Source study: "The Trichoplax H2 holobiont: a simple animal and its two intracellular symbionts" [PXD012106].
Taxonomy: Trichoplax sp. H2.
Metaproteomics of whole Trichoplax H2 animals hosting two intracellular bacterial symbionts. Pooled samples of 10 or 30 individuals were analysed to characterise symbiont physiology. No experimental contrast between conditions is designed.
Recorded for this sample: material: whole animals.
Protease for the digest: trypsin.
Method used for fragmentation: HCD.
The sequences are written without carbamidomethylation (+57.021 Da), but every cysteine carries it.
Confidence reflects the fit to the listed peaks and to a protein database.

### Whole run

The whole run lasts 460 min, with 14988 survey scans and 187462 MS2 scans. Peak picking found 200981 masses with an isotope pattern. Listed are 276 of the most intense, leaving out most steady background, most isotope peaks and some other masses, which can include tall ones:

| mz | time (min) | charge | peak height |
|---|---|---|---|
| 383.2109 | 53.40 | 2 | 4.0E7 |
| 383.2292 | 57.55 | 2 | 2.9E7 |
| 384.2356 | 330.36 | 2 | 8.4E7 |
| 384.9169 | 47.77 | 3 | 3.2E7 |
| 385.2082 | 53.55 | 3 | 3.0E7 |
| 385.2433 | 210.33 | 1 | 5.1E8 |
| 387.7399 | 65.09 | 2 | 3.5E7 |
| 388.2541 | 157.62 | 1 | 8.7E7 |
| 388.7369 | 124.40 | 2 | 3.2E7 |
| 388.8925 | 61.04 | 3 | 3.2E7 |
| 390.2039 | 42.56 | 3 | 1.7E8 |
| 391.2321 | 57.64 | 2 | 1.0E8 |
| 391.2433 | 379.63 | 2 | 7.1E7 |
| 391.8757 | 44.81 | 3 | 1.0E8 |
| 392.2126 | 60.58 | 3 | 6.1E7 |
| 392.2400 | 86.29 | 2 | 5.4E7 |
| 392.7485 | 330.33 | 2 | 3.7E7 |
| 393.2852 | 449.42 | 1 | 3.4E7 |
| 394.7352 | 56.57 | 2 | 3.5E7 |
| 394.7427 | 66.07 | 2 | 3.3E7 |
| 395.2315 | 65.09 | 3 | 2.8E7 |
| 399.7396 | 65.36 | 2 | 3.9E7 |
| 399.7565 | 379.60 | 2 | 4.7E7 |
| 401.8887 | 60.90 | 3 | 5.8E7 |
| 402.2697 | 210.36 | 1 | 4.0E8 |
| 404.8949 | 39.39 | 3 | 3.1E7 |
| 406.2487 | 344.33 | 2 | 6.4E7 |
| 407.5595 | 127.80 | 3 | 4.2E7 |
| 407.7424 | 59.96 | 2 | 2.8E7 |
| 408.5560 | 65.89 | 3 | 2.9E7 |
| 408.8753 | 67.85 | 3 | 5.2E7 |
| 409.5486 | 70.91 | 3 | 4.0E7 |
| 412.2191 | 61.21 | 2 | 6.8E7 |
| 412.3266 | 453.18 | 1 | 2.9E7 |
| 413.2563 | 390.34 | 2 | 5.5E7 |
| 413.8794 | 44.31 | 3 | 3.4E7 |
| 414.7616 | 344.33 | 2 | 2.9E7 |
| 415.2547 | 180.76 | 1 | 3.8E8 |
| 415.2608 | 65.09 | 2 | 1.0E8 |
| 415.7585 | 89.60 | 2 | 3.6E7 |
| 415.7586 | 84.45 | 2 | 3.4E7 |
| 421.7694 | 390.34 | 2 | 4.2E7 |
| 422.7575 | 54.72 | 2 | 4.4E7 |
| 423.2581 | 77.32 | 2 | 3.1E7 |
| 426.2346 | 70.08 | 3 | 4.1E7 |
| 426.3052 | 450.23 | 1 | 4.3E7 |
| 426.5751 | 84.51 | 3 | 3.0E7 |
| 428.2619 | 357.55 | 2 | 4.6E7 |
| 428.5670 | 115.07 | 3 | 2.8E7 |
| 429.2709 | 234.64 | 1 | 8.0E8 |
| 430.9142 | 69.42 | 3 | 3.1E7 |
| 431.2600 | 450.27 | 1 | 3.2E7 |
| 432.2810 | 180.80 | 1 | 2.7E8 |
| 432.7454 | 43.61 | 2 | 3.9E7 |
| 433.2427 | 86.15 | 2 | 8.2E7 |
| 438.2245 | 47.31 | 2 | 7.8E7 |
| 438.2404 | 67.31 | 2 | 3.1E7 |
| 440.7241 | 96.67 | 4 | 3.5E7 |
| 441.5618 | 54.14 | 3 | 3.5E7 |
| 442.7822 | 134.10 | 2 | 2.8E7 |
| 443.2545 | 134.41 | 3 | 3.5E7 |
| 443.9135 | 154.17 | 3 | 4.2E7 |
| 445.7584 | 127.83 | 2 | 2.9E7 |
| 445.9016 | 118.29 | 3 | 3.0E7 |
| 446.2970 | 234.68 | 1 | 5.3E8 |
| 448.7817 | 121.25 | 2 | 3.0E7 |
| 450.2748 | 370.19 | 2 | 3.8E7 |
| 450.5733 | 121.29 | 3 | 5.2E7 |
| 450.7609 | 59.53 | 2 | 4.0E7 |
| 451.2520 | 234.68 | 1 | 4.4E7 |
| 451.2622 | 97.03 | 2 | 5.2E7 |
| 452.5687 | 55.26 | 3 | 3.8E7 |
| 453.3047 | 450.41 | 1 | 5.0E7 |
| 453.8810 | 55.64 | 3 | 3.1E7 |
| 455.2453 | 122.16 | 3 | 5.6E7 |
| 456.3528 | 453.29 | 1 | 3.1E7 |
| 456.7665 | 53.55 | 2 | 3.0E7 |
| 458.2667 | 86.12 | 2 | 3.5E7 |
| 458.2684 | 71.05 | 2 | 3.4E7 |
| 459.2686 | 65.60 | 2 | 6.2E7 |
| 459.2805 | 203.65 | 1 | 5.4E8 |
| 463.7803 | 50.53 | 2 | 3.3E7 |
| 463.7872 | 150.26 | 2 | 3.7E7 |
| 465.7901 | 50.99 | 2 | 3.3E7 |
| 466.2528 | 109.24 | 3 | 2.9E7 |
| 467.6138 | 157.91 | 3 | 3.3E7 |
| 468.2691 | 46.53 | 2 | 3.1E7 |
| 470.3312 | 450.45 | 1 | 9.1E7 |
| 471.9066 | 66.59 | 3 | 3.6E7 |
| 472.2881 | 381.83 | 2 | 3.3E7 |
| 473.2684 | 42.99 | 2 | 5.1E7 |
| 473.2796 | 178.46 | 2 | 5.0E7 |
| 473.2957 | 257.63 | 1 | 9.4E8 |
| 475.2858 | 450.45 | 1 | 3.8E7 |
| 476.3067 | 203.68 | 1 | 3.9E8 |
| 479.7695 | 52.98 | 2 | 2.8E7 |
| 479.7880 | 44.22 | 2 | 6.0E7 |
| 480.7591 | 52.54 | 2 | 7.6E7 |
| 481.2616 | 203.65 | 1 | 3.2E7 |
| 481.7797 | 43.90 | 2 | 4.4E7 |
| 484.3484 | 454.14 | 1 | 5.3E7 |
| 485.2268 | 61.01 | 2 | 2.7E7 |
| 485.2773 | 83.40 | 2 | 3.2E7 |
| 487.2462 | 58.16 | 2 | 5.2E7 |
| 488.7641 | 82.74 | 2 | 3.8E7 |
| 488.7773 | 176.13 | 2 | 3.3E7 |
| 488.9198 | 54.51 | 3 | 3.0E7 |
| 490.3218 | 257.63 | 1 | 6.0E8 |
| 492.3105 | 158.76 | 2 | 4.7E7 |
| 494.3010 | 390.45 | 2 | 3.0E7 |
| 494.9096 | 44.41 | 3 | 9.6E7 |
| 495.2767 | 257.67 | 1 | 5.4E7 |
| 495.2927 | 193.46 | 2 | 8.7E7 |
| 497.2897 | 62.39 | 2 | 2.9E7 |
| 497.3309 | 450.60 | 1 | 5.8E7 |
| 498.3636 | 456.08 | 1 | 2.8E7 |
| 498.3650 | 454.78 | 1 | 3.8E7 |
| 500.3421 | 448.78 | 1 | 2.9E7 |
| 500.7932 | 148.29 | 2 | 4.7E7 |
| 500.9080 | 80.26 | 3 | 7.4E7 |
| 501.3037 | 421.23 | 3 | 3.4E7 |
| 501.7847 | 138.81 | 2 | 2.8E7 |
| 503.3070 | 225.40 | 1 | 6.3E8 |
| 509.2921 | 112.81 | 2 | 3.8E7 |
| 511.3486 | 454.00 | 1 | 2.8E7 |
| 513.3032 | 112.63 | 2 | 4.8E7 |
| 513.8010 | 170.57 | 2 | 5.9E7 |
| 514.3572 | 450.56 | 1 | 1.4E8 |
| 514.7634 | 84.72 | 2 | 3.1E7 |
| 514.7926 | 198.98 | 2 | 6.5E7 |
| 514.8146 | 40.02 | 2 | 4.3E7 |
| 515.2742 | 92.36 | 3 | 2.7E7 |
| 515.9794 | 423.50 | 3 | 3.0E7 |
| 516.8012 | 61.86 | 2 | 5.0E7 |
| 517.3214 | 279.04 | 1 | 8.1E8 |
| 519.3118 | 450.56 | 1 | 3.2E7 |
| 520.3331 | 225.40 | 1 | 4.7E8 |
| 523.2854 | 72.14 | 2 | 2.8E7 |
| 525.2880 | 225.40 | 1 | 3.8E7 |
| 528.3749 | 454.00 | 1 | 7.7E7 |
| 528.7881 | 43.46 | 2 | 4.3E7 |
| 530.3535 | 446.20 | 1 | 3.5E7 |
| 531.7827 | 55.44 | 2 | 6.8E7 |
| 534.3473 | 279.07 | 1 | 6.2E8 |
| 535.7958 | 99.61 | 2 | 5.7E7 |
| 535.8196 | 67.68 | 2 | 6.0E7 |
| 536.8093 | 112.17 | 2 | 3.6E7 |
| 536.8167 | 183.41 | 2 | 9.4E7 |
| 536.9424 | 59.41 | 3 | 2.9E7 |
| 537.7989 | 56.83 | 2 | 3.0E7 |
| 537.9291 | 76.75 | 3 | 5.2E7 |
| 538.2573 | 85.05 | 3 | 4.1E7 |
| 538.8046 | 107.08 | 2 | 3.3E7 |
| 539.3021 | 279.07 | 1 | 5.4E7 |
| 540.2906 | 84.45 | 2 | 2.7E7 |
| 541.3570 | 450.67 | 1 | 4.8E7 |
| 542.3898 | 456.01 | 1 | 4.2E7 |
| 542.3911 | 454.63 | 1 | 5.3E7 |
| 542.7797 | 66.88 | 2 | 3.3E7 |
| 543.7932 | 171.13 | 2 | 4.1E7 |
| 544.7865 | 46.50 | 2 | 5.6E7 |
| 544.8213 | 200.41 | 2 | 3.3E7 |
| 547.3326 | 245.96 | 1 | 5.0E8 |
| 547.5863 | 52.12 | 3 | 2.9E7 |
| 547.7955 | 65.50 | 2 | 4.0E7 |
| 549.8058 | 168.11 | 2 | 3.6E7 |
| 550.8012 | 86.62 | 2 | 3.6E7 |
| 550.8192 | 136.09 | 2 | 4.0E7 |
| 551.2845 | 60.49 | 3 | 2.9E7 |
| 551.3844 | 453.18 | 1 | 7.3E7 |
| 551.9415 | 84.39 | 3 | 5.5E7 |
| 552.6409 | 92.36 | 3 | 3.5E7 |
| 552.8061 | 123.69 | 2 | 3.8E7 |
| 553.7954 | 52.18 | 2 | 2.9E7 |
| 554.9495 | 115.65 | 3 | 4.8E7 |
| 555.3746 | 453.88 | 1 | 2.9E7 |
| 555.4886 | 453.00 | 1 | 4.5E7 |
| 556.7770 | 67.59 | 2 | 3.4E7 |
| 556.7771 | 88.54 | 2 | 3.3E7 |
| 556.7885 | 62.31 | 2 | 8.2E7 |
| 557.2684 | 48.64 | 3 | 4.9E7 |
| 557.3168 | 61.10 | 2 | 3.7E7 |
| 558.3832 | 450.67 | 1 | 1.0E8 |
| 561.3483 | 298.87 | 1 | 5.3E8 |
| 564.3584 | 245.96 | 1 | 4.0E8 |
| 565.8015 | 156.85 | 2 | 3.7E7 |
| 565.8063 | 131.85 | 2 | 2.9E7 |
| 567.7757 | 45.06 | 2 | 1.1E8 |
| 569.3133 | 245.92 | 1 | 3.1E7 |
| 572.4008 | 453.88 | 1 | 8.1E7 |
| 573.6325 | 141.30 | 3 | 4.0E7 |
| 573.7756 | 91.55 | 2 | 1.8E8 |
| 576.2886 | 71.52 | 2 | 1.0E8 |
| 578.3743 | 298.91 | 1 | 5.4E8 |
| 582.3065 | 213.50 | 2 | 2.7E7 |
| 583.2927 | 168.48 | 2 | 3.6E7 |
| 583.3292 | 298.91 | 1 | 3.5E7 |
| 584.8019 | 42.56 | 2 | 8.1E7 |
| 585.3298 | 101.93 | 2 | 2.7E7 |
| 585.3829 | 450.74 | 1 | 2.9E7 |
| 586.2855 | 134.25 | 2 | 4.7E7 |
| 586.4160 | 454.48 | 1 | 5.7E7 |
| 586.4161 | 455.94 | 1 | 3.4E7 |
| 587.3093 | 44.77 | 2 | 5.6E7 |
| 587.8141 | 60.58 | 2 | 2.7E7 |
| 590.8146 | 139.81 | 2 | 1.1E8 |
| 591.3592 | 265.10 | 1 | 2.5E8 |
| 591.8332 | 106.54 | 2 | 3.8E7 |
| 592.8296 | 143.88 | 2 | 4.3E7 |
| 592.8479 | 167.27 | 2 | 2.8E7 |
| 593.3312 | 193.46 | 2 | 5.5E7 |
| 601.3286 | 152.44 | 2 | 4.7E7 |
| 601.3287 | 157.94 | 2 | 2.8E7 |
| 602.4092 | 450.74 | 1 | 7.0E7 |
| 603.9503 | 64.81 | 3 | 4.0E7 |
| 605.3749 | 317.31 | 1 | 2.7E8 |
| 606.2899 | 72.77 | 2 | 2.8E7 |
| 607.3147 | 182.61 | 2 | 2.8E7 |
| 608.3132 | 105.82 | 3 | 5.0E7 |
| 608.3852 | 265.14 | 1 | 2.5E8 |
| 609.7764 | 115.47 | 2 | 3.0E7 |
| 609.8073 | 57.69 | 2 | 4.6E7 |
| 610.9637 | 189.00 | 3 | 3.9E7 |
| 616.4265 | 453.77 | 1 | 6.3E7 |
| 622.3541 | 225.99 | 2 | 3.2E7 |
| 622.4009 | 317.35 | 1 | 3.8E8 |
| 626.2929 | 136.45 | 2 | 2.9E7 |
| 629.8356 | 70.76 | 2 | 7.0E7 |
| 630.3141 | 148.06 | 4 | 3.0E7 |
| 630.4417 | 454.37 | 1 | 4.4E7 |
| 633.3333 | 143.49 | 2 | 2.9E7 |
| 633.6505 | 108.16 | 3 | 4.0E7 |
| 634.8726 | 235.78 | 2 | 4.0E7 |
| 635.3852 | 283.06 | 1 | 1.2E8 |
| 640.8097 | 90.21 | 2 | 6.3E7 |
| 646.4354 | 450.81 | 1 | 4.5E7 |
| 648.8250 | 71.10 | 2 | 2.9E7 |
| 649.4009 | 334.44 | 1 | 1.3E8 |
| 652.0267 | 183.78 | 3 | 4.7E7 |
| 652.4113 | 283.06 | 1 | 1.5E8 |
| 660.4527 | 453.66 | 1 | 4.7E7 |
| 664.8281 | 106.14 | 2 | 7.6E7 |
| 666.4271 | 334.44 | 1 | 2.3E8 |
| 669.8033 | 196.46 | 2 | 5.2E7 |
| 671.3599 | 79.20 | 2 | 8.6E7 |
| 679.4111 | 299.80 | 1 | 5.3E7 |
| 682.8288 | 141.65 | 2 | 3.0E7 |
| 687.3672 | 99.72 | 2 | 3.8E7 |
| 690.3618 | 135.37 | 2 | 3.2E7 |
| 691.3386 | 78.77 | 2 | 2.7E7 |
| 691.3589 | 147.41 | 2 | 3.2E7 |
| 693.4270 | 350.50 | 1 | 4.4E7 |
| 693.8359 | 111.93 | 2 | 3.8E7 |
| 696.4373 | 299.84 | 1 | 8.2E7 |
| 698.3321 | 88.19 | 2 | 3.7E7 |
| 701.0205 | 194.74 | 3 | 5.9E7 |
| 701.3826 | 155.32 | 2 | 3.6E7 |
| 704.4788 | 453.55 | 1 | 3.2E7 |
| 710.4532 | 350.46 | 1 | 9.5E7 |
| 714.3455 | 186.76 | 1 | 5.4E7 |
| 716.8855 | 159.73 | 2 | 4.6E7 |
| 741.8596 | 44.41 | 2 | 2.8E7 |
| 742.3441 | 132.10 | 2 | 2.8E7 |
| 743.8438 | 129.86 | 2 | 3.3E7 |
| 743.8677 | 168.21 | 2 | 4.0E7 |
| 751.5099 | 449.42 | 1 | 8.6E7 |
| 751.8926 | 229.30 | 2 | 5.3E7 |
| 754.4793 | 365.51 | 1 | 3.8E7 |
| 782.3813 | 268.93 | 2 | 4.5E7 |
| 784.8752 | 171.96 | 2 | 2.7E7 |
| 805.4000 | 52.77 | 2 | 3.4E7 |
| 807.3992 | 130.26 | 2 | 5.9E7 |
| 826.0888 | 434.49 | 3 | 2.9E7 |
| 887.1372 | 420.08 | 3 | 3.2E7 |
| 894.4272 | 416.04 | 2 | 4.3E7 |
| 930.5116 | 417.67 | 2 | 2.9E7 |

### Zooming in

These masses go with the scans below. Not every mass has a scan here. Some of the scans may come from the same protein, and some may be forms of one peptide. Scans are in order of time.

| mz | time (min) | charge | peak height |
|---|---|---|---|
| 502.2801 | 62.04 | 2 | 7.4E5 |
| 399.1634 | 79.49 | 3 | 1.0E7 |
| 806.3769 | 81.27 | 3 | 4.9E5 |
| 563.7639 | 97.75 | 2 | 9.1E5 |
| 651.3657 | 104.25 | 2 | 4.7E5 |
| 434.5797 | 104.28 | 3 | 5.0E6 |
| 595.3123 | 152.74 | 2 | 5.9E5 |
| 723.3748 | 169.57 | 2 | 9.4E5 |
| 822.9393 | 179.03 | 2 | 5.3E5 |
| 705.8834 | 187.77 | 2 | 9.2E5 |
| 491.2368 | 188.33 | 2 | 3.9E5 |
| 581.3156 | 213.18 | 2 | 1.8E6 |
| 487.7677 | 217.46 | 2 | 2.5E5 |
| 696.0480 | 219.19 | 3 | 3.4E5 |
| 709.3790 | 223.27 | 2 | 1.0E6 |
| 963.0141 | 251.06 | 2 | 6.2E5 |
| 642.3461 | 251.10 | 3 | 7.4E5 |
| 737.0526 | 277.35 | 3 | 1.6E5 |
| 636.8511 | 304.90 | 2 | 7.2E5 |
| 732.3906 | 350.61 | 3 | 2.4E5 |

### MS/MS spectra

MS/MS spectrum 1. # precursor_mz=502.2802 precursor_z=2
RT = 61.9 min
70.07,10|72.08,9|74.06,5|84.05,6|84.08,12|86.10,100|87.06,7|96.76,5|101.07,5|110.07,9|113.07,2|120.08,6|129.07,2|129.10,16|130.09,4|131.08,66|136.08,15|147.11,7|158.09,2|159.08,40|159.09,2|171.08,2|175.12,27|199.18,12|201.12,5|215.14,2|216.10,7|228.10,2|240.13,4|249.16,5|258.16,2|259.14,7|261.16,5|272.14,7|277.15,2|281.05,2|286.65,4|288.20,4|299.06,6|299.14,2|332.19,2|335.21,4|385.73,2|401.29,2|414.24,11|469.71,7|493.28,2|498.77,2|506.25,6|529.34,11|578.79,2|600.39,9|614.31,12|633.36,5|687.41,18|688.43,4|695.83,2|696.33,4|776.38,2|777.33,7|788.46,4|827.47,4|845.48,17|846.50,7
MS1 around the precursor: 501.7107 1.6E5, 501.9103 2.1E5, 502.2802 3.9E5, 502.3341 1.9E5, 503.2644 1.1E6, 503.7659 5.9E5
Best candidate: SAGTSAQIIR (confidence 99%)
From: Uncharacterized protein (TRIADDRAFT_26453, B3RZ67, Trichoplax adhaerens)
Explained peaks: 74.06 immonium T | 84.05 immonium Q-NH3 | 86.10 immonium L/I | 101.07 immonium Q | 129.07 int. AG | 131.08 a2 | 158.09 y1-NH3 | 159.08 b2 | 175.12 y1 | 216.10 b3 | 288.20 y2 | 299.14 b4-H2O | 335.21 y6-H2O²⁺ | 385.73 y7-H2O²⁺ | 401.29 y3 | 414.24 y8-H2O²⁺ | 493.28 parent-H2O²⁺ | 529.34 y4 | 600.39 y5 | 687.41 y6 | 788.46 y7 | 827.47 y8-H2O | 845.48 y8

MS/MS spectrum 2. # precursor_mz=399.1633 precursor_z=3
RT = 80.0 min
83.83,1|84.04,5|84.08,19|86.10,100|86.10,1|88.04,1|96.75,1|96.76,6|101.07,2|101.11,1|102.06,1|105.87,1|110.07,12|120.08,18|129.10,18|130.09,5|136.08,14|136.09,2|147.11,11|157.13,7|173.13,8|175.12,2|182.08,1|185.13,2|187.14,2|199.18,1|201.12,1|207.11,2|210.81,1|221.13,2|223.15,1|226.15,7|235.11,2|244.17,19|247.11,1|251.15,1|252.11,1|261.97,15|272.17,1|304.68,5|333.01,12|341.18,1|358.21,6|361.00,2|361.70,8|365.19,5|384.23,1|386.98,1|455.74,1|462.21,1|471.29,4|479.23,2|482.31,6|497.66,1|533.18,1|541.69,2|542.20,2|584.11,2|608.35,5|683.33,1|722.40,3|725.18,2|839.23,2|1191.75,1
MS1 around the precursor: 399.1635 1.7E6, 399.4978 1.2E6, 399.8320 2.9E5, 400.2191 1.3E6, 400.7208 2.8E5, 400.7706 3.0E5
Best candidate: none found

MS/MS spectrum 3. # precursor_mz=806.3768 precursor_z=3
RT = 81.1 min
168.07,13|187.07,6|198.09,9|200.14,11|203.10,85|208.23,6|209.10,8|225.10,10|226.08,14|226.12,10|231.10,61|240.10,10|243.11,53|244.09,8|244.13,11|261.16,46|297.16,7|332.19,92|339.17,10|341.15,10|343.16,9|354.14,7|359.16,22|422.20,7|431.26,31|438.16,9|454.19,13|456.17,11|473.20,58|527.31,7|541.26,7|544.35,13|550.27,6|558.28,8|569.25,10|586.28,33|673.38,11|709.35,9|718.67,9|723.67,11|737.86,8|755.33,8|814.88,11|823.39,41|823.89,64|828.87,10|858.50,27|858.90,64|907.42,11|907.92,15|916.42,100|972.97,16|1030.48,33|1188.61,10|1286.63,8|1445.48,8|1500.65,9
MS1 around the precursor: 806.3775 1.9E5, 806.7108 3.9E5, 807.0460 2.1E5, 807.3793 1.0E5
Best candidate: not identified

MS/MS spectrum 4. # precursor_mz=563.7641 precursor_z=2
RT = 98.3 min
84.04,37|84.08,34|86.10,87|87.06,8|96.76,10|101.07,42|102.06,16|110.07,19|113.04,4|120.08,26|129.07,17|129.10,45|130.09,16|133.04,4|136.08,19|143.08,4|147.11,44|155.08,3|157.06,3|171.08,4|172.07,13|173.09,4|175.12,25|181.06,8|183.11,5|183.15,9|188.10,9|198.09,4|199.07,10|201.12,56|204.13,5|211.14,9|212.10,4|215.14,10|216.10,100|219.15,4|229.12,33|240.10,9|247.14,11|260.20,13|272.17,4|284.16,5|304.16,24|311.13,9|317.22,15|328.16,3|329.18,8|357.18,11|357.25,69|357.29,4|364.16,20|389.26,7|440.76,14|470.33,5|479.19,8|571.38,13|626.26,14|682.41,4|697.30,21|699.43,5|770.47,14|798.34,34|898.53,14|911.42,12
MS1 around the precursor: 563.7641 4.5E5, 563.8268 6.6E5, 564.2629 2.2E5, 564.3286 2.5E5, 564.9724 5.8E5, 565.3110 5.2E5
Best candidate: TNITAFDCGK (confidence 99%)
From: MOSC domain-containing protein (TRIADDRAFT_24819, B3RWG5, Trichoplax adhaerens)
Explained peaks: 84.08 immonium K-NH3 | 86.10 immonium L/I | 87.06 immonium N | 120.08 immonium F | 129.10 y1-H2O | 130.09 y1-NH3 | 133.04 immonium C(cam) | 147.11 y1 | 188.10 a2 | 198.09 b2-H2O | 199.07 b2-NH3 | 204.13 y2 | 216.10 b2 | 329.18 b3 | 364.16 y3 | 479.19 y4 | 626.26 y5 | 697.30 y6 | 798.34 y7 | 911.42 y8
Probably co-isolated: VEQAQTIPLK (2+, m/z 563.83): 229.12 b2 | 260.20 y2 | 357.18 b3 | 357.25 y3 | 470.33 y4 | 571.38 y5 | 699.43 y6 | 770.47 y7

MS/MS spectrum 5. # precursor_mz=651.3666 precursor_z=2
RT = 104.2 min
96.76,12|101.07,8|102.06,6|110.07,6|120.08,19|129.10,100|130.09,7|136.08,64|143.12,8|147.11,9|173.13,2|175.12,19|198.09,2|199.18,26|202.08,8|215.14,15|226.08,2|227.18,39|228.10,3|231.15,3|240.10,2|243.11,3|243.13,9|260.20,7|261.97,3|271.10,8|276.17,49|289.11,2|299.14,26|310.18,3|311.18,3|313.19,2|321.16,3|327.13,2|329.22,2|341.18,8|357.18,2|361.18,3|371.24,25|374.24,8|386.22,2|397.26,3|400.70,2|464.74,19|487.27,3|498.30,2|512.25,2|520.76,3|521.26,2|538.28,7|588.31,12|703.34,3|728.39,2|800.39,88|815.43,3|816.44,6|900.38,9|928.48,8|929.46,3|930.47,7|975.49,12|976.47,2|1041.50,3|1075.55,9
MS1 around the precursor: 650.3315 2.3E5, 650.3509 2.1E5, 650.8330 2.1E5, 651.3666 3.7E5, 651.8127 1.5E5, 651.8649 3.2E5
Best candidate: LLFKPDTTPNR (confidence 99%)
From: MOSC domain-containing protein (TRIADDRAFT_24819, B3RWG5, Trichoplax adhaerens)
Explained peaks: 120.08 immonium F | 175.12 y1 | 199.18 a2 | 227.18 b2 | 341.18 int. KPD | 374.24 b3 | 386.22 y3 | 400.70 y7²⁺ | 464.74 y8²⁺ | 487.27 y4 | 538.28 y9²⁺ | 588.31 y5 | 703.34 y6 | 800.39 y7 | 928.48 y8 | 1075.55 y9

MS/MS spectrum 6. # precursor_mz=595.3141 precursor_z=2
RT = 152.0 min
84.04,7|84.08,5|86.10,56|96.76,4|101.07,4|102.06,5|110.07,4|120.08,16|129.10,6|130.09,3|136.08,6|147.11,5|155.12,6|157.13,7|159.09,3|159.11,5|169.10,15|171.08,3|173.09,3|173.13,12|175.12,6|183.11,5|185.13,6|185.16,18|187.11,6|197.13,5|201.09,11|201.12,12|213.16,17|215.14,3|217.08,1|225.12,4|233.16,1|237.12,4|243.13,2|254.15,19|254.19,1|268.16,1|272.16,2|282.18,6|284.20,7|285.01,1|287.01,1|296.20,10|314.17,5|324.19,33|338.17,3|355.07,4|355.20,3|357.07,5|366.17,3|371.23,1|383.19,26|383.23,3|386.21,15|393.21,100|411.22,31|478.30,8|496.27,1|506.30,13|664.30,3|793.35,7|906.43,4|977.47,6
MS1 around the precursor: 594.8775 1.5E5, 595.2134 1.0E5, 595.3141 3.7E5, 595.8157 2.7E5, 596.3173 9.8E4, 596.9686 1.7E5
Best candidate: VLAIEYDPNR (confidence 99%)
From: Uncharacterized protein (TRIADDRAFT_26453, B3RZ67, Trichoplax adhaerens)
Explained peaks: 84.04 immonium E-H2O | 86.10 immonium L/I | 102.06 immonium E | 136.08 immonium Y | 175.12 y1 | 185.16 a2 | 213.16 b2 | 284.20 b3 | 314.17 int. AIE | 386.21 y3 | 664.30 y5 | 793.35 y6 | 906.43 y7 | 977.47 y8

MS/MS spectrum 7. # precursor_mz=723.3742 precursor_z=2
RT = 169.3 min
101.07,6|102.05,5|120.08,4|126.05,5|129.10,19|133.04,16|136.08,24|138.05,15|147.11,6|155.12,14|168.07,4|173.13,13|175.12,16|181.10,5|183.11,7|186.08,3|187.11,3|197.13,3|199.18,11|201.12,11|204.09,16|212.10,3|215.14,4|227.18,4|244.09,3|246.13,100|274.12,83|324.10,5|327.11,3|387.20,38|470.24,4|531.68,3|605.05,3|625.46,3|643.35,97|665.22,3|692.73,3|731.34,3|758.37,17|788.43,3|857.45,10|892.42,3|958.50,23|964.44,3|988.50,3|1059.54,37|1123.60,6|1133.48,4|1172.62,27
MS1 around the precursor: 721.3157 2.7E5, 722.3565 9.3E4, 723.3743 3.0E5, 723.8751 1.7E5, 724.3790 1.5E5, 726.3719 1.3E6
Best candidate: CLLTTVDPNTGVR (confidence 99%)
From: MOSC domain-containing protein (TRIADDRAFT_24819, B3RWG5, Trichoplax adhaerens)
Explained peaks: 133.04 a1 | 173.13 int. TV-CO | 175.12 y1 | 183.11 int. TV-H2O | 197.13 int. LT-H2O | 199.18 int. LL-CO | 201.12 int. TV | 212.10 int. PN | 215.14 int. LT | 227.18 int. LL | 246.13 a2 | 274.12 b2 | 387.20 b3 | 470.24 b4-H2O | 643.35 y6 | 758.37 y7 | 857.45 y8 | 958.50 y9 | 1059.54 y10 | 1172.62 y11

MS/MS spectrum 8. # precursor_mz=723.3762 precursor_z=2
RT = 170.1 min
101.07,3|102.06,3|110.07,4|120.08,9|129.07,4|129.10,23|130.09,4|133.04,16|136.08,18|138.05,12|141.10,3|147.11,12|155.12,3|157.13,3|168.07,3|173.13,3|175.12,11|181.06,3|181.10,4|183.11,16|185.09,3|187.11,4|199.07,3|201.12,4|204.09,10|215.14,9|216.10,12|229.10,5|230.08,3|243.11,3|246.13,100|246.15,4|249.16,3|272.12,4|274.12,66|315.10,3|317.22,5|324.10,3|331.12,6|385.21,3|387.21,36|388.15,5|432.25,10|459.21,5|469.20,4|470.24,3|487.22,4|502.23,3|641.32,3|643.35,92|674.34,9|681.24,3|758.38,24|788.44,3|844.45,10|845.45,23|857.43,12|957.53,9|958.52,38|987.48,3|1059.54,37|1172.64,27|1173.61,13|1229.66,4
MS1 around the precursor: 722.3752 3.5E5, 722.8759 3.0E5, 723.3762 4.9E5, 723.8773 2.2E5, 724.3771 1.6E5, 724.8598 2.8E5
Same precursor as scan 7. Recurring here: that scan's b2, b3, y1, y6, y7 and y10.
Best candidate: CLLTTVDPNTGVR (confidence 99%)
From: MOSC domain-containing protein (TRIADDRAFT_24819, B3RWG5, Trichoplax adhaerens)
Explained peaks: 133.04 a1 | 173.13 int. TV-CO | 175.12 y1 | 183.11 int. TV-H2O | 201.12 int. TV | 215.14 int. LT | 216.10 int. NT | 246.13 a2 | 274.12 b2 | 387.21 b3 | 470.24 b4-H2O | 643.35 y6 | 758.38 y7 | 1059.54 y10

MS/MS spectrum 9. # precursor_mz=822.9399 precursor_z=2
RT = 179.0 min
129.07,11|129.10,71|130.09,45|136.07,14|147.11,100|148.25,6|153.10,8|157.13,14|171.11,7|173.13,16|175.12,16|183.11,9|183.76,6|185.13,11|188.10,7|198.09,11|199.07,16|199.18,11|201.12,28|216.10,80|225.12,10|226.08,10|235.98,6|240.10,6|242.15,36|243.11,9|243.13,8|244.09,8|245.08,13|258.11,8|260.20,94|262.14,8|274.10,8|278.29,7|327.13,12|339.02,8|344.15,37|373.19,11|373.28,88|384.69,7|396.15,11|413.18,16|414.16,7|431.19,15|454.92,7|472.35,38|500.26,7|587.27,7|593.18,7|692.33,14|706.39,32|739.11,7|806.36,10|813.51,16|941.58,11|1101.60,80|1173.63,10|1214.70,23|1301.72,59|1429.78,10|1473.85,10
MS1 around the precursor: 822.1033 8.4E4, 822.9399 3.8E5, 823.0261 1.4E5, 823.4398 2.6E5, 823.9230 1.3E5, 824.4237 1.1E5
Best candidate: TNQSLCQNNLVILK (confidence 99%)
From: Importin N-terminal domain-containing protein (TRIADDRAFT_51014, B3SAB4, Trichoplax adhaerens)
Explained peaks: 129.10 y1-H2O | 130.09 y1-NH3 | 147.11 y1 | 173.13 int. SL-CO | 183.11 int. SL-H2O | 188.10 a2 | 198.09 b2-H2O | 199.07 b2-NH3 | 201.12 int. SL | 216.10 b2 | 243.11 int. NQ | 260.20 y2 | 327.13 b3-NH3 | 344.15 b3 | 373.28 y3 | 413.18 b4-H2O | 414.16 b4-NH3 | 431.19 b4 | 472.35 y4 | 706.39 y12-H2O²⁺ | 813.51 y7 | 941.58 y8 | 1101.60 y9 | 1214.70 y10 | 1301.72 y11 | 1429.78 y12

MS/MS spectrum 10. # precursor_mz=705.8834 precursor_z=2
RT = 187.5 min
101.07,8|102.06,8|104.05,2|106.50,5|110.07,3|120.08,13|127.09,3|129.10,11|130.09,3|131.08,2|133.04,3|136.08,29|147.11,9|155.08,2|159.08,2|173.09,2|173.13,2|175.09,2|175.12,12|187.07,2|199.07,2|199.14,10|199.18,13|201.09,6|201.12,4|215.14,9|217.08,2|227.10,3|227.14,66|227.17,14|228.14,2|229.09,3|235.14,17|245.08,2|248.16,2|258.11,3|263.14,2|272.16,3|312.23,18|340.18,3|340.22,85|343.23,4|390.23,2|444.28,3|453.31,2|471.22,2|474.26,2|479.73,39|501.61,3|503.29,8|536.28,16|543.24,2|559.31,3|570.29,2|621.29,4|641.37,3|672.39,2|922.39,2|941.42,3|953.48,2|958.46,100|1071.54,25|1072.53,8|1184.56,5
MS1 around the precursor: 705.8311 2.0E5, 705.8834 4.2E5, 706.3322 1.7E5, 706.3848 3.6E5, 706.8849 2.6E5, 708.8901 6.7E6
Best candidate: (+42.01)-AIILPNEDEAKR (confidence 90%)
From: Importin N-terminal domain-containing protein (TRIADDRAFT_51014, B3SAB4, Trichoplax adhaerens)
Explained peaks: 102.06 immonium E | 173.09 int. EA-CO | 175.12 y1 | 199.14 a2 | 199.18 int. II-CO | 201.09 int. EA | 217.08 int. ED-CO | 227.14 b2 | 227.17 int. II | 245.08 int. ED | 312.23 a3 | 340.22 b3 | 453.31 b4 | 471.22 y8-NH3²⁺ | 479.73 y8²⁺ | 503.29 y4 | 536.28 y9²⁺ | 958.46 y8 | 1071.54 y9

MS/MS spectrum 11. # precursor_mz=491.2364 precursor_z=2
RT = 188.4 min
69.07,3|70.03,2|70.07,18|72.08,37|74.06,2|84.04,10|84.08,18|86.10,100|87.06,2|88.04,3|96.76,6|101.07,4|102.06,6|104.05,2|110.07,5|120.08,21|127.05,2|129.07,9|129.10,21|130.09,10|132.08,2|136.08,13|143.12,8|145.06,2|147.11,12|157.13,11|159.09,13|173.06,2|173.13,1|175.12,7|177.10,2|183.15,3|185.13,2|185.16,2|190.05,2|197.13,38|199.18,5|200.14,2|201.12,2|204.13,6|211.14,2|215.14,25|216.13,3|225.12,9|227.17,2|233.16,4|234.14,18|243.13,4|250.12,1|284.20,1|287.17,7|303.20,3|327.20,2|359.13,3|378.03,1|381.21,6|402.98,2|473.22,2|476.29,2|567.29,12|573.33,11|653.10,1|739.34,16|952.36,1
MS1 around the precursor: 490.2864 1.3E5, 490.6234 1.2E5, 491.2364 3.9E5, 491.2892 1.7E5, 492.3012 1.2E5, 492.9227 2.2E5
Best candidate: EIGDWFSK (confidence 90%)
From: MOSC domain-containing protein (TRIADDRAFT_24819, B3RWG5, Trichoplax adhaerens)
Explained peaks: 84.04 immonium E-H2O | 84.08 immonium K-NH3 | 86.10 immonium L/I | 88.04 immonium D | 102.06 a1 | 120.08 immonium F | 129.10 y1-H2O | 130.09 y1-NH3 | 145.06 int. GD-CO | 147.11 y1 | 159.09 immonium W | 173.06 int. GD | 215.14 a2 | 216.13 y2-H2O | 225.12 b2-H2O | 234.14 y2 | 243.13 b2 | 359.13 int. GDW | 381.21 y3 | 567.29 y4 | 739.34 y6

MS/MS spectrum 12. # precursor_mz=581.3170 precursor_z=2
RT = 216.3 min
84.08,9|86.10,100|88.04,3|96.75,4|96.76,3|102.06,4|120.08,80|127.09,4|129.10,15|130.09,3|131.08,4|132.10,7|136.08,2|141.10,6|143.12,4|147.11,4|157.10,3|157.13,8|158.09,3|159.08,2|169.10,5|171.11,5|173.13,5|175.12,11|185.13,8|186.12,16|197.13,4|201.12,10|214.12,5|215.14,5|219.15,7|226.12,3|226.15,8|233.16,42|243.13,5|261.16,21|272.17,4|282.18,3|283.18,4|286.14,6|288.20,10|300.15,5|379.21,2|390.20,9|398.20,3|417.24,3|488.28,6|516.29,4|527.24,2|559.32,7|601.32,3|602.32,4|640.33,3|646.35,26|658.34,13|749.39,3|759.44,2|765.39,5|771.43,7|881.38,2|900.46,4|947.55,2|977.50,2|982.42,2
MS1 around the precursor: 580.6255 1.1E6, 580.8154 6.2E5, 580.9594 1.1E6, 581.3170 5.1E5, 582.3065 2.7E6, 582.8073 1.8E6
Best candidate: LADLFGQIER (confidence 65%) / none of these (confidence 35%)
From: Uncharacterized protein (TRIADDRAFT_60999, B3S9R3, Trichoplax adhaerens), if the peptide is right
Explained peaks: 86.10 immonium L/I | 88.04 immonium D | 102.06 immonium E | 120.08 immonium F | 157.13 a2 | 158.09 y1-NH3 | 175.12 y1 | 185.13 b2 | 215.14 int. IE-CO | 233.16 int. LF-CO | 243.13 int. IE | 261.16 int. LF | 300.15 b3 | 417.24 y3 | 602.32 y5 | 749.39 y6 | 977.50 y8

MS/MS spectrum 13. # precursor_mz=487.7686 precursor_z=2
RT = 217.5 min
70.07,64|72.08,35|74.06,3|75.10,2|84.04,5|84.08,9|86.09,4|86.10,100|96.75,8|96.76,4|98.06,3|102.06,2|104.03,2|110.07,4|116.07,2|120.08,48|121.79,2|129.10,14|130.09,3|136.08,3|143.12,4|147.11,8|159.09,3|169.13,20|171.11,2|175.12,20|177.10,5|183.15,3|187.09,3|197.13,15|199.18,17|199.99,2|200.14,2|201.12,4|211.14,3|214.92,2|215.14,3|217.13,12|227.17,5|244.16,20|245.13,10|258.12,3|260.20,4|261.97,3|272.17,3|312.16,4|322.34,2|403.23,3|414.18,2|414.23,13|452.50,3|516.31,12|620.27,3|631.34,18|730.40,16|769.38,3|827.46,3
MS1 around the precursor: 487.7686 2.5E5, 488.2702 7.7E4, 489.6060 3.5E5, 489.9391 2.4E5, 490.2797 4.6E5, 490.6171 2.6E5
Best candidate: FPVDILDR (confidence 99%)
From: Importin N-terminal domain-containing protein (TRIADDRAFT_51014, B3SAB4, Trichoplax adhaerens)
Explained peaks: 70.07 immonium P | 72.08 immonium V | 86.10 immonium L/I | 120.08 immonium F | 169.13 int. PV-CO | 175.12 y1 | 197.13 int. PV | 199.18 int. IL-CO | 217.13 a2 | 227.17 int. IL | 245.13 b2 | 312.16 int. PVD | 403.23 y3 | 414.23 y7²⁺ | 516.31 y4 | 631.34 y5 | 730.40 y6 | 827.46 y7

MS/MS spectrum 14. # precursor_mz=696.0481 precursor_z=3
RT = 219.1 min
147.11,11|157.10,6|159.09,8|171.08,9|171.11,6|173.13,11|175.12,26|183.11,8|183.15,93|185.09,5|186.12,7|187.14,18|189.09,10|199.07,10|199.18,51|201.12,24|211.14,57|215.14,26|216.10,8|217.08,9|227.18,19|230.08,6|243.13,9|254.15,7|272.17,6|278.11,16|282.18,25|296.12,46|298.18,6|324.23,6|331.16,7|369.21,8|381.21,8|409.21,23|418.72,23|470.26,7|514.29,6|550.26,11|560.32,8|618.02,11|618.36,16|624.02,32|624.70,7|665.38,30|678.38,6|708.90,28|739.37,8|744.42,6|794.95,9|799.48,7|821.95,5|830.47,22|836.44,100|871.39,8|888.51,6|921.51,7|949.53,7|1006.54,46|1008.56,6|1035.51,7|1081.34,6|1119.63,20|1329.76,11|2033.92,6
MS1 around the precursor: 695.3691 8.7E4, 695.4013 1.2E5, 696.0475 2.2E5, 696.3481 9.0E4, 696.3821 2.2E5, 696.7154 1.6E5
Best candidate: ESPLATASPILGLPTHQTPR (confidence 99%)
From: Importin N-terminal domain-containing protein (TRIADDRAFT_51014, B3SAB4, Trichoplax adhaerens)
Explained peaks: 157.10 int. SP-CO | 171.11 int. LG | 175.12 y1 | 183.15 int. PL-CO | 185.09 int. SP | 189.09 a2 | 199.07 b2-H2O | 199.18 int. IL-CO | 211.14 int. PL | 217.08 b2 | 227.18 int. IL | 272.17 y2 | 282.18 int. PLA | 296.12 b3-H2O | 298.18 int. SPL | 324.23 int. PIL | 331.16 int. ATAS | 369.21 int. SPLA | 409.21 b4-H2O | 418.72 y7²⁺ | 560.32 y10²⁺ | 624.02 y18³⁺ | 665.38 y12²⁺ | 708.90 y13²⁺ | 739.37 y6 | 744.42 y14²⁺ | 794.95 y15²⁺ | 821.95 y16-NH3²⁺ | 830.47 y16²⁺ | 836.44 y7 | 949.53 y8 | 1006.54 y9 | 1119.63 y10 | 1329.76 y12

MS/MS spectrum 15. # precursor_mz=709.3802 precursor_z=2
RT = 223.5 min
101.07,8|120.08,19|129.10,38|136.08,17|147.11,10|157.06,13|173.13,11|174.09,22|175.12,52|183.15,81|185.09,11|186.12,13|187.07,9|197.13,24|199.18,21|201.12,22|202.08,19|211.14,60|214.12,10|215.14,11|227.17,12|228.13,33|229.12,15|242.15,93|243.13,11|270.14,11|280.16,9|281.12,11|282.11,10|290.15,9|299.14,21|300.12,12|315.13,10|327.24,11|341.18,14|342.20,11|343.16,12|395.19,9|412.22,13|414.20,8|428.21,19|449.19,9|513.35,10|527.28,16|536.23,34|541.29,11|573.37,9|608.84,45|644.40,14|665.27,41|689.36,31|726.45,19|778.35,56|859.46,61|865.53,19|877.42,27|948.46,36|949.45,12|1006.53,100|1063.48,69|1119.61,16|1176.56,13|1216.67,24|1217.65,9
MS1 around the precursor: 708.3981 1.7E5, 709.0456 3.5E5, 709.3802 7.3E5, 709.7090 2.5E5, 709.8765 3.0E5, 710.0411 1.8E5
Best candidate: NSPLFGINTAIDR (confidence 90%)
From: MOSC domain-containing protein (TRIADDRAFT_24819, B3RWG5, Trichoplax adhaerens)
Explained peaks: 120.08 immonium F | 174.09 a2 | 175.12 y1 | 202.08 b2 | 281.12 b3-H2O | 282.11 b3-NH3 | 290.15 y2 | 299.14 b3 | 395.19 b4-NH3 | 412.22 b4 | 608.84 y11²⁺ | 689.36 y6 | 859.46 y8 | 1006.53 y9 | 1119.61 y10 | 1216.67 y11
Probably co-isolated: GALIDAVLESCNR (2+, m/z 709.36): 242.15 b3 | 449.19 y3 | 536.23 y4 | 665.27 y5 | 778.35 y6 | 877.42 y7 | 948.46 y8 | 1063.48 y9

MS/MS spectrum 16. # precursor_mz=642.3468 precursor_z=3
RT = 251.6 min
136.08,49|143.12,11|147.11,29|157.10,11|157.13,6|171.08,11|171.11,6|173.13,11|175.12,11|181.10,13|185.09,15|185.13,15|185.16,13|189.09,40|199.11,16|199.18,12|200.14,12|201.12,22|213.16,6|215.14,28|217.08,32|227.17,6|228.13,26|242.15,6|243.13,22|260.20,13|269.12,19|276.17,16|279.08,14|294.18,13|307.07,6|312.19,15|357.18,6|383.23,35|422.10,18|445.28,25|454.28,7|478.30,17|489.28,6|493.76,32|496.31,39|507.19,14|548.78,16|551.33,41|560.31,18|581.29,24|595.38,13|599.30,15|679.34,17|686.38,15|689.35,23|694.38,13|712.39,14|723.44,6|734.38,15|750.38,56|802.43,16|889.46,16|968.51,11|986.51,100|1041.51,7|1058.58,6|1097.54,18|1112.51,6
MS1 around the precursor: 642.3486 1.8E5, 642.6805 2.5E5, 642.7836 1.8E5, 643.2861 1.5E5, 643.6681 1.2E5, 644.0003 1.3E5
Best candidate: SEPTLALVQPSIEDGQLK (confidence 99%)
From: MOSC domain-containing protein (TRIADDRAFT_24819, B3RWG5, Trichoplax adhaerens)
Explained peaks: 147.11 y1 | 189.09 a2 | 217.08 b2 | 260.20 y2 | 294.18 int. PTL-H2O | 312.19 int. PTL | 383.23 int. PTLA | 445.28 y4 | 493.76 y9²⁺ | 496.31 int. PTLAL | 548.78 y10-H2O²⁺ | 560.31 y5 | 581.29 b6-H2O | 595.38 int. PTLALV | 599.30 b6 | 689.35 y6 | 694.38 b7-H2O | 712.39 b7 | 802.43 y7 | 889.46 y8 | 968.51 y9-H2O | 986.51 y9 | 1097.54 y10-NH3

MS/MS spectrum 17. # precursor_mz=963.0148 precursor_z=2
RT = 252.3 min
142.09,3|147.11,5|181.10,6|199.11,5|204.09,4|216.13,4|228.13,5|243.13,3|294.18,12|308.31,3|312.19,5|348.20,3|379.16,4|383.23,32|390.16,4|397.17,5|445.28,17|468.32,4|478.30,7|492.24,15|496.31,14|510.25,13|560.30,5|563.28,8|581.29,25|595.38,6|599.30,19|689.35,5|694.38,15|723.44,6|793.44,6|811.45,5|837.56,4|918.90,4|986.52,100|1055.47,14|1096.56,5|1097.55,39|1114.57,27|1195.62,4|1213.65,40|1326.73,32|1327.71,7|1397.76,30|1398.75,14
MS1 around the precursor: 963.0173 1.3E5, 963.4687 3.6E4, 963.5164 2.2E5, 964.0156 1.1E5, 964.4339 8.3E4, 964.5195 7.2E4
The same neutral mass as scan 16, at another charge. Shared peaks include that scan's b6, y1, y4, y5, y6 and y9.
Best candidate: SEPTLALVQPSIEDGQLK (confidence 99%)
From: MOSC domain-containing protein (TRIADDRAFT_24819, B3RWG5, Trichoplax adhaerens)
Explained peaks: 147.11 y1 | 181.10 int. PT-H2O | 199.11 int. PT | 228.13 int. VQ | 243.13 int. IE | 294.18 int. PTL-H2O | 312.19 int. PTL | 383.23 int. PTLA | 397.17 b4-H2O | 445.28 y4 | 496.31 int. PTLAL | 510.25 b5-H2O | 560.30 y5 | 581.29 b6-H2O | 595.38 int. PTLALV | 599.30 b6 | 689.35 y6 | 694.38 b7-H2O | 793.44 b8-H2O | 811.45 b8 | 986.52 y9 | 1096.56 y10-H2O | 1097.55 y10-NH3 | 1114.57 y10 | 1213.65 y11 | 1326.73 y12 | 1397.76 y13

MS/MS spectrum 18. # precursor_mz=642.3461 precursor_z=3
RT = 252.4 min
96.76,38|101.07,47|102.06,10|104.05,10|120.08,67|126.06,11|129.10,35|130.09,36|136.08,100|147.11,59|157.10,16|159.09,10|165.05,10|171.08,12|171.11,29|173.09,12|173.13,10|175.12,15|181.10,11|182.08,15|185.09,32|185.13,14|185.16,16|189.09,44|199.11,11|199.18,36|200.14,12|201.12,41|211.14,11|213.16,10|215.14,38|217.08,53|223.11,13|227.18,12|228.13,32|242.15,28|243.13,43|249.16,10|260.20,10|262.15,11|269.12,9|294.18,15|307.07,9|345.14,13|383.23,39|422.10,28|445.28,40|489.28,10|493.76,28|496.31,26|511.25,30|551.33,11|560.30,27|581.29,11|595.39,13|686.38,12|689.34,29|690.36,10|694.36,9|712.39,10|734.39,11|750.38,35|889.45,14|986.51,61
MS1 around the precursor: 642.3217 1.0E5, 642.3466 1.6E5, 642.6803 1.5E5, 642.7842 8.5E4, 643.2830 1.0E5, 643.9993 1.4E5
Same neutral mass as scan 17, in a different charge state and at about the same time. The peaks in common include scan 17's y1, y4, y5, y6 and y9.
Best candidate: SEPTLALVQPSIEDGQLK (confidence 99%)
From: MOSC domain-containing protein (TRIADDRAFT_24819, B3RWG5, Trichoplax adhaerens)
Explained peaks: 101.07 immonium Q | 102.06 immonium E | 129.10 y1-H2O | 130.09 y1-NH3 | 147.11 y1 | 189.09 a2 | 217.08 b2 | 260.20 y2 | 383.23 int. PTLA | 445.28 y4 | 493.76 y9²⁺ | 496.31 int. PTLAL | 560.30 y5 | 581.29 b6-H2O | 689.34 y6 | 712.39 b7 | 889.45 y8 | 986.51 y9

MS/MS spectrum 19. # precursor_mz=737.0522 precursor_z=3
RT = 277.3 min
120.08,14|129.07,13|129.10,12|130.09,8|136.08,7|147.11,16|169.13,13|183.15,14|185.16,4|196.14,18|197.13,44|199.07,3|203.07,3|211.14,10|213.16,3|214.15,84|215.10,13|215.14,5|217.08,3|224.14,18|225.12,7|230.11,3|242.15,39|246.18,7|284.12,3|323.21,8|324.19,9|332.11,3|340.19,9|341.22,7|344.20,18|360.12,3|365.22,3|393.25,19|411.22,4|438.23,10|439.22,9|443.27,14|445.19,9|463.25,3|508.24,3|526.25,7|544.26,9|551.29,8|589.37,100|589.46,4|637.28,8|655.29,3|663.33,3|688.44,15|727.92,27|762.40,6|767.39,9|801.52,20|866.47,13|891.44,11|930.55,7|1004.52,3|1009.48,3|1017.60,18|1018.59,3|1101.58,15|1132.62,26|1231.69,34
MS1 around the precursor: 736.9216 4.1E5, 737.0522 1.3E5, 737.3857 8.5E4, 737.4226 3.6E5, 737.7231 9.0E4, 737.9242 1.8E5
Best candidate: LTAPDM(+15.99)PPVAVPLEVAEGATSK (confidence 90%)
From: MOSC domain-containing protein (TRIADDRAFT_24819, B3RWG5, Trichoplax adhaerens)
Explained peaks: 129.10 y1-H2O | 130.09 y1-NH3 | 147.11 y1 | 197.13 b2-H2O | 215.14 b2 | 365.22 b4-H2O | 463.25 y5 | 551.29 y11²⁺ | 663.33 y7 | 762.40 y8 | 891.44 y9 | 1004.52 y10 | 1101.58 y11
Probably co-isolated: QIVDSELVPVFVK (2+, m/z 736.92): 242.15 b2 | 246.18 y2 | 341.22 b3 | 393.25 y3 | 589.37 y5 | 688.44 y6 | 801.52 y7 | 1017.60 y9 | 1132.62 y10 | 1231.69 y11

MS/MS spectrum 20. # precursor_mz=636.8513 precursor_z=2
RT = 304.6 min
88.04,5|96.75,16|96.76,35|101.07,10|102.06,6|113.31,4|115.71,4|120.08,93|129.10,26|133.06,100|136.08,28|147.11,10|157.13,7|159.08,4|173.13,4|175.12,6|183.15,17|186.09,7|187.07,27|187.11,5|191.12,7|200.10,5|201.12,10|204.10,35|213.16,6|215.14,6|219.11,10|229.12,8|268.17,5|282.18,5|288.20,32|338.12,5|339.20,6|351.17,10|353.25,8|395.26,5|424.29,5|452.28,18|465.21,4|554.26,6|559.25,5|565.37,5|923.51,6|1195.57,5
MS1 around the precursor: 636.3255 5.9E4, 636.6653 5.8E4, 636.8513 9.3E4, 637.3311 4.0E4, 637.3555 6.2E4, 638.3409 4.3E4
Best candidate: LGPIAIGNSVFAN (confidence 99%)
From: MOSC domain-containing protein (TRIADDRAFT_24819, B3RWG5, Trichoplax adhaerens)
Explained peaks: 120.08 immonium F | 133.06 y1 | 186.09 y2-H2O | 187.07 y2-NH3 | 187.11 int. SV | 191.12 int. FA-CO | 204.10 y2 | 219.11 int. FA | 268.17 b3 | 282.18 int. PIA | 339.20 int. GPIA | 351.17 y3 | 395.26 int. PIAI | 424.29 a5 | 452.28 b5 | 565.37 b6

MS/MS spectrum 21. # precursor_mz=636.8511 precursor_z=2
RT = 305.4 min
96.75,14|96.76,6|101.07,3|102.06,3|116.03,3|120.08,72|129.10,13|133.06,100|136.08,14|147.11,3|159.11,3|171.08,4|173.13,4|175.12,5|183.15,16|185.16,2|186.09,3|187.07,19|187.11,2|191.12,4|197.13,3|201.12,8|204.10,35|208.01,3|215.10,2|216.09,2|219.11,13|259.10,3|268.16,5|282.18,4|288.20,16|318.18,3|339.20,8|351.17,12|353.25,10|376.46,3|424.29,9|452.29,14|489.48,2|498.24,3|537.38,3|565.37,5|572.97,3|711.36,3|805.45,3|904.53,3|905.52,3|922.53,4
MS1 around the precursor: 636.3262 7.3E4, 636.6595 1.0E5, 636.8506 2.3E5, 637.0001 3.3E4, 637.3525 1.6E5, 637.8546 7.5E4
Same precursor as scan 20. Shared peaks include that scan's b3, b5, b6, y1, y2 and y3.
Best candidate: LGPIAIGNSVFAN (confidence 99%)
From: MOSC domain-containing protein (TRIADDRAFT_24819, B3RWG5, Trichoplax adhaerens)
Explained peaks: 116.03 y1-NH3 | 120.08 immonium F | 133.06 y1 | 159.11 int. SV-CO | 186.09 y2-H2O | 187.07 y2-NH3 | 187.11 int. SV | 191.12 int. FA-CO | 204.10 y2 | 219.11 int. FA | 259.10 int. GNS | 268.16 b3 | 282.18 int. PIA | 339.20 int. GPIA | 351.17 y3 | 424.29 a5 | 452.29 b5 | 537.38 a6 | 565.37 b6 | 805.45 b9-H2O | 904.53 b10-H2O | 905.52 b10-NH3 | 922.53 b10

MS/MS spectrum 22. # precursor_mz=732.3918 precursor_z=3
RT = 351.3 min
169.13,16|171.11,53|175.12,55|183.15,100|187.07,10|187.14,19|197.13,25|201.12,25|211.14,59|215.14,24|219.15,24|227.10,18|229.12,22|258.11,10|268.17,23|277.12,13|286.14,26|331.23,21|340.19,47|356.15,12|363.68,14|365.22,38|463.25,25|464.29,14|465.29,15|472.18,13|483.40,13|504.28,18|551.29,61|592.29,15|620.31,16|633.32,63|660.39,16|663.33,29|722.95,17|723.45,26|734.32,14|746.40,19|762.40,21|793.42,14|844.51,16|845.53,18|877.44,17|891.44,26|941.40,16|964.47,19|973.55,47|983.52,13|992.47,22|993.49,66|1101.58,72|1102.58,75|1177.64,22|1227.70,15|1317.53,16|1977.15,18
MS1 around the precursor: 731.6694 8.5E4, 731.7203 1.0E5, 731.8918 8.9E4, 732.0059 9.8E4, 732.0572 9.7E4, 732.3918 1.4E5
Best candidate: LTAPDMPPVAVPLEVAEGATSK picked at isotope +2 (confidence 90%)
From: MOSC domain-containing protein (TRIADDRAFT_24819, B3RWG5, Trichoplax adhaerens)
Explained peaks: 187.14 a2 | 197.13 b2-H2O | 215.14 b2 | 268.17 b3-H2O | 340.19 int. PLE | 365.22 b4-H2O | 463.25 y5 | 464.29 int. PPVAV | 551.29 y11²⁺ | 592.29 y6 | 663.33 y7 | 762.40 y8 | 891.44 y9 | 1101.58 y11 | 1102.58 y11 M+1

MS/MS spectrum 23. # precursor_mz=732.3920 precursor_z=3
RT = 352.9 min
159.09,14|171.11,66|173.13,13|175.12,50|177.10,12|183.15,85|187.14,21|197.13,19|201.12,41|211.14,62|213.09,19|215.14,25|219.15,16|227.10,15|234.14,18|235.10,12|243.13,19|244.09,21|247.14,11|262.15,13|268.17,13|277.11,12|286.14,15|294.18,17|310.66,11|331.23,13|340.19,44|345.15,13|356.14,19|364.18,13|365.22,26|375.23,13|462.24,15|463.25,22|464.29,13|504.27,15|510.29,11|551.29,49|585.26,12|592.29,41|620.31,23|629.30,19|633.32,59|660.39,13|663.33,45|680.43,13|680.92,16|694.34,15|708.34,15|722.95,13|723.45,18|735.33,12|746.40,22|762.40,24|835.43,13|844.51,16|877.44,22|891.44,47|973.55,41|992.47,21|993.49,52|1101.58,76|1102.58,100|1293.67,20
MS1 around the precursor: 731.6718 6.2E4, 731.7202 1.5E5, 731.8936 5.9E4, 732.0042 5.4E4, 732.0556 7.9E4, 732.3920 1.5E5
Best candidate: LTAPDMPPVAVPLEVAEGATSK picked at isotope +2 (confidence 90%)
From: MOSC domain-containing protein (TRIADDRAFT_24819, B3RWG5, Trichoplax adhaerens)
Explained peaks: 187.14 a2 | 197.13 b2-H2O | 215.14 b2 | 234.14 y2 | 268.17 b3-H2O | 294.18 int. PPV | 340.19 int. PLE | 365.22 b4-H2O | 463.25 y5 | 464.29 int. PPVAV | 510.29 int. PLEVA | 551.29 y11²⁺ | 592.29 y6 | 629.30 b6 | 663.33 y7 | 708.34 b7-H2O | 762.40 y8 | 891.44 y9 | 993.49 b10 | 1101.58 y11 | 1102.58 y11 M+1

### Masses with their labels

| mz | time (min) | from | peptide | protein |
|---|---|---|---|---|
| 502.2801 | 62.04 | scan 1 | SAGTSAQIIR | Uncharacterized protein (B3RZ67) |
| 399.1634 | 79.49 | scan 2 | unassigned | - |
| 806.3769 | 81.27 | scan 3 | unassigned | - |
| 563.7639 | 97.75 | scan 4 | TNITAFDCGK | MOSC domain-containing protein (B3RWG5) |
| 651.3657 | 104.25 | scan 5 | LLFKPDTTPNR | MOSC domain-containing protein (B3RWG5) |
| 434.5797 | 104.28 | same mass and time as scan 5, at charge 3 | LLFKPDTTPNR | MOSC domain-containing protein (B3RWG5) |
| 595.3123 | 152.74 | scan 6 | VLAIEYDPNR | Uncharacterized protein (B3RZ67) |
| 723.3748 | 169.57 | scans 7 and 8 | CLLTTVDPNTGVR | MOSC domain-containing protein (B3RWG5) |
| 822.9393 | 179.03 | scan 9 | TNQSLCQNNLVILK | Importin N-terminal domain-containing protein (B3SAB4) |
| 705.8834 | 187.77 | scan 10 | (+42.01)-AIILPNEDEAKR | Importin N-terminal domain-containing protein (B3SAB4) |
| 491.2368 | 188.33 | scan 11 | EIGDWFSK | MOSC domain-containing protein (B3RWG5) |
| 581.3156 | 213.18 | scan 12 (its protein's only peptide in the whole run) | LADLFGQIER (uncertain) | Uncharacterized protein (B3S9R3), if the peptide is right (rests on one peptide) |
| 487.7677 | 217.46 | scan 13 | FPVDILDR | Importin N-terminal domain-containing protein (B3SAB4) |
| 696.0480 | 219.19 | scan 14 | ESPLATASPILGLPTHQTPR | Importin N-terminal domain-containing protein (B3SAB4) |
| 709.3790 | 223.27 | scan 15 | NSPLFGINTAIDR | MOSC domain-containing protein (B3RWG5) |
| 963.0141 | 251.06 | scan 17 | SEPTLALVQPSIEDGQLK | MOSC domain-containing protein (B3RWG5) |
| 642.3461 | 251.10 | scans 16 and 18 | SEPTLALVQPSIEDGQLK | MOSC domain-containing protein (B3RWG5) |
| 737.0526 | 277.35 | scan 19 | LTAPDM(+15.99)PPVAVPLEVAEGATSK | MOSC domain-containing protein (B3RWG5) |
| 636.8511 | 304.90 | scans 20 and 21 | LGPIAIGNSVFAN | MOSC domain-containing protein (B3RWG5) |
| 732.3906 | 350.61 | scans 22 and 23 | LTAPDMPPVAVPLEVAEGATSK picked at isotope +2 | MOSC domain-containing protein (B3RWG5) |

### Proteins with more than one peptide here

- Scans 1 and 6: 2 peptides of Uncharacterized protein (TRIADDRAFT_26453, B3RZ67, Trichoplax adhaerens). These scans cover residues 39-48 and 121-130 of its 210 residues.
- Scans 4, 5, 7, 8, 11, 15, 16, 17, 18, 19, 20, 21, 22 and 23: 8 peptides of MOSC domain-containing protein (TRIADDRAFT_24819, B3RWG5, Trichoplax adhaerens). These scans cover residues 88-127, 134-151, 160-170, 256-268 and 291-316 of its 316 residues.
- Scans 9, 10, 13 and 14: 4 peptides of Importin N-terminal domain-containing protein (TRIADDRAFT_51014, B3SAB4, Trichoplax adhaerens). These scans cover residues 2-13, 21-28, 159-172 and 374-393 of its 1074 residues.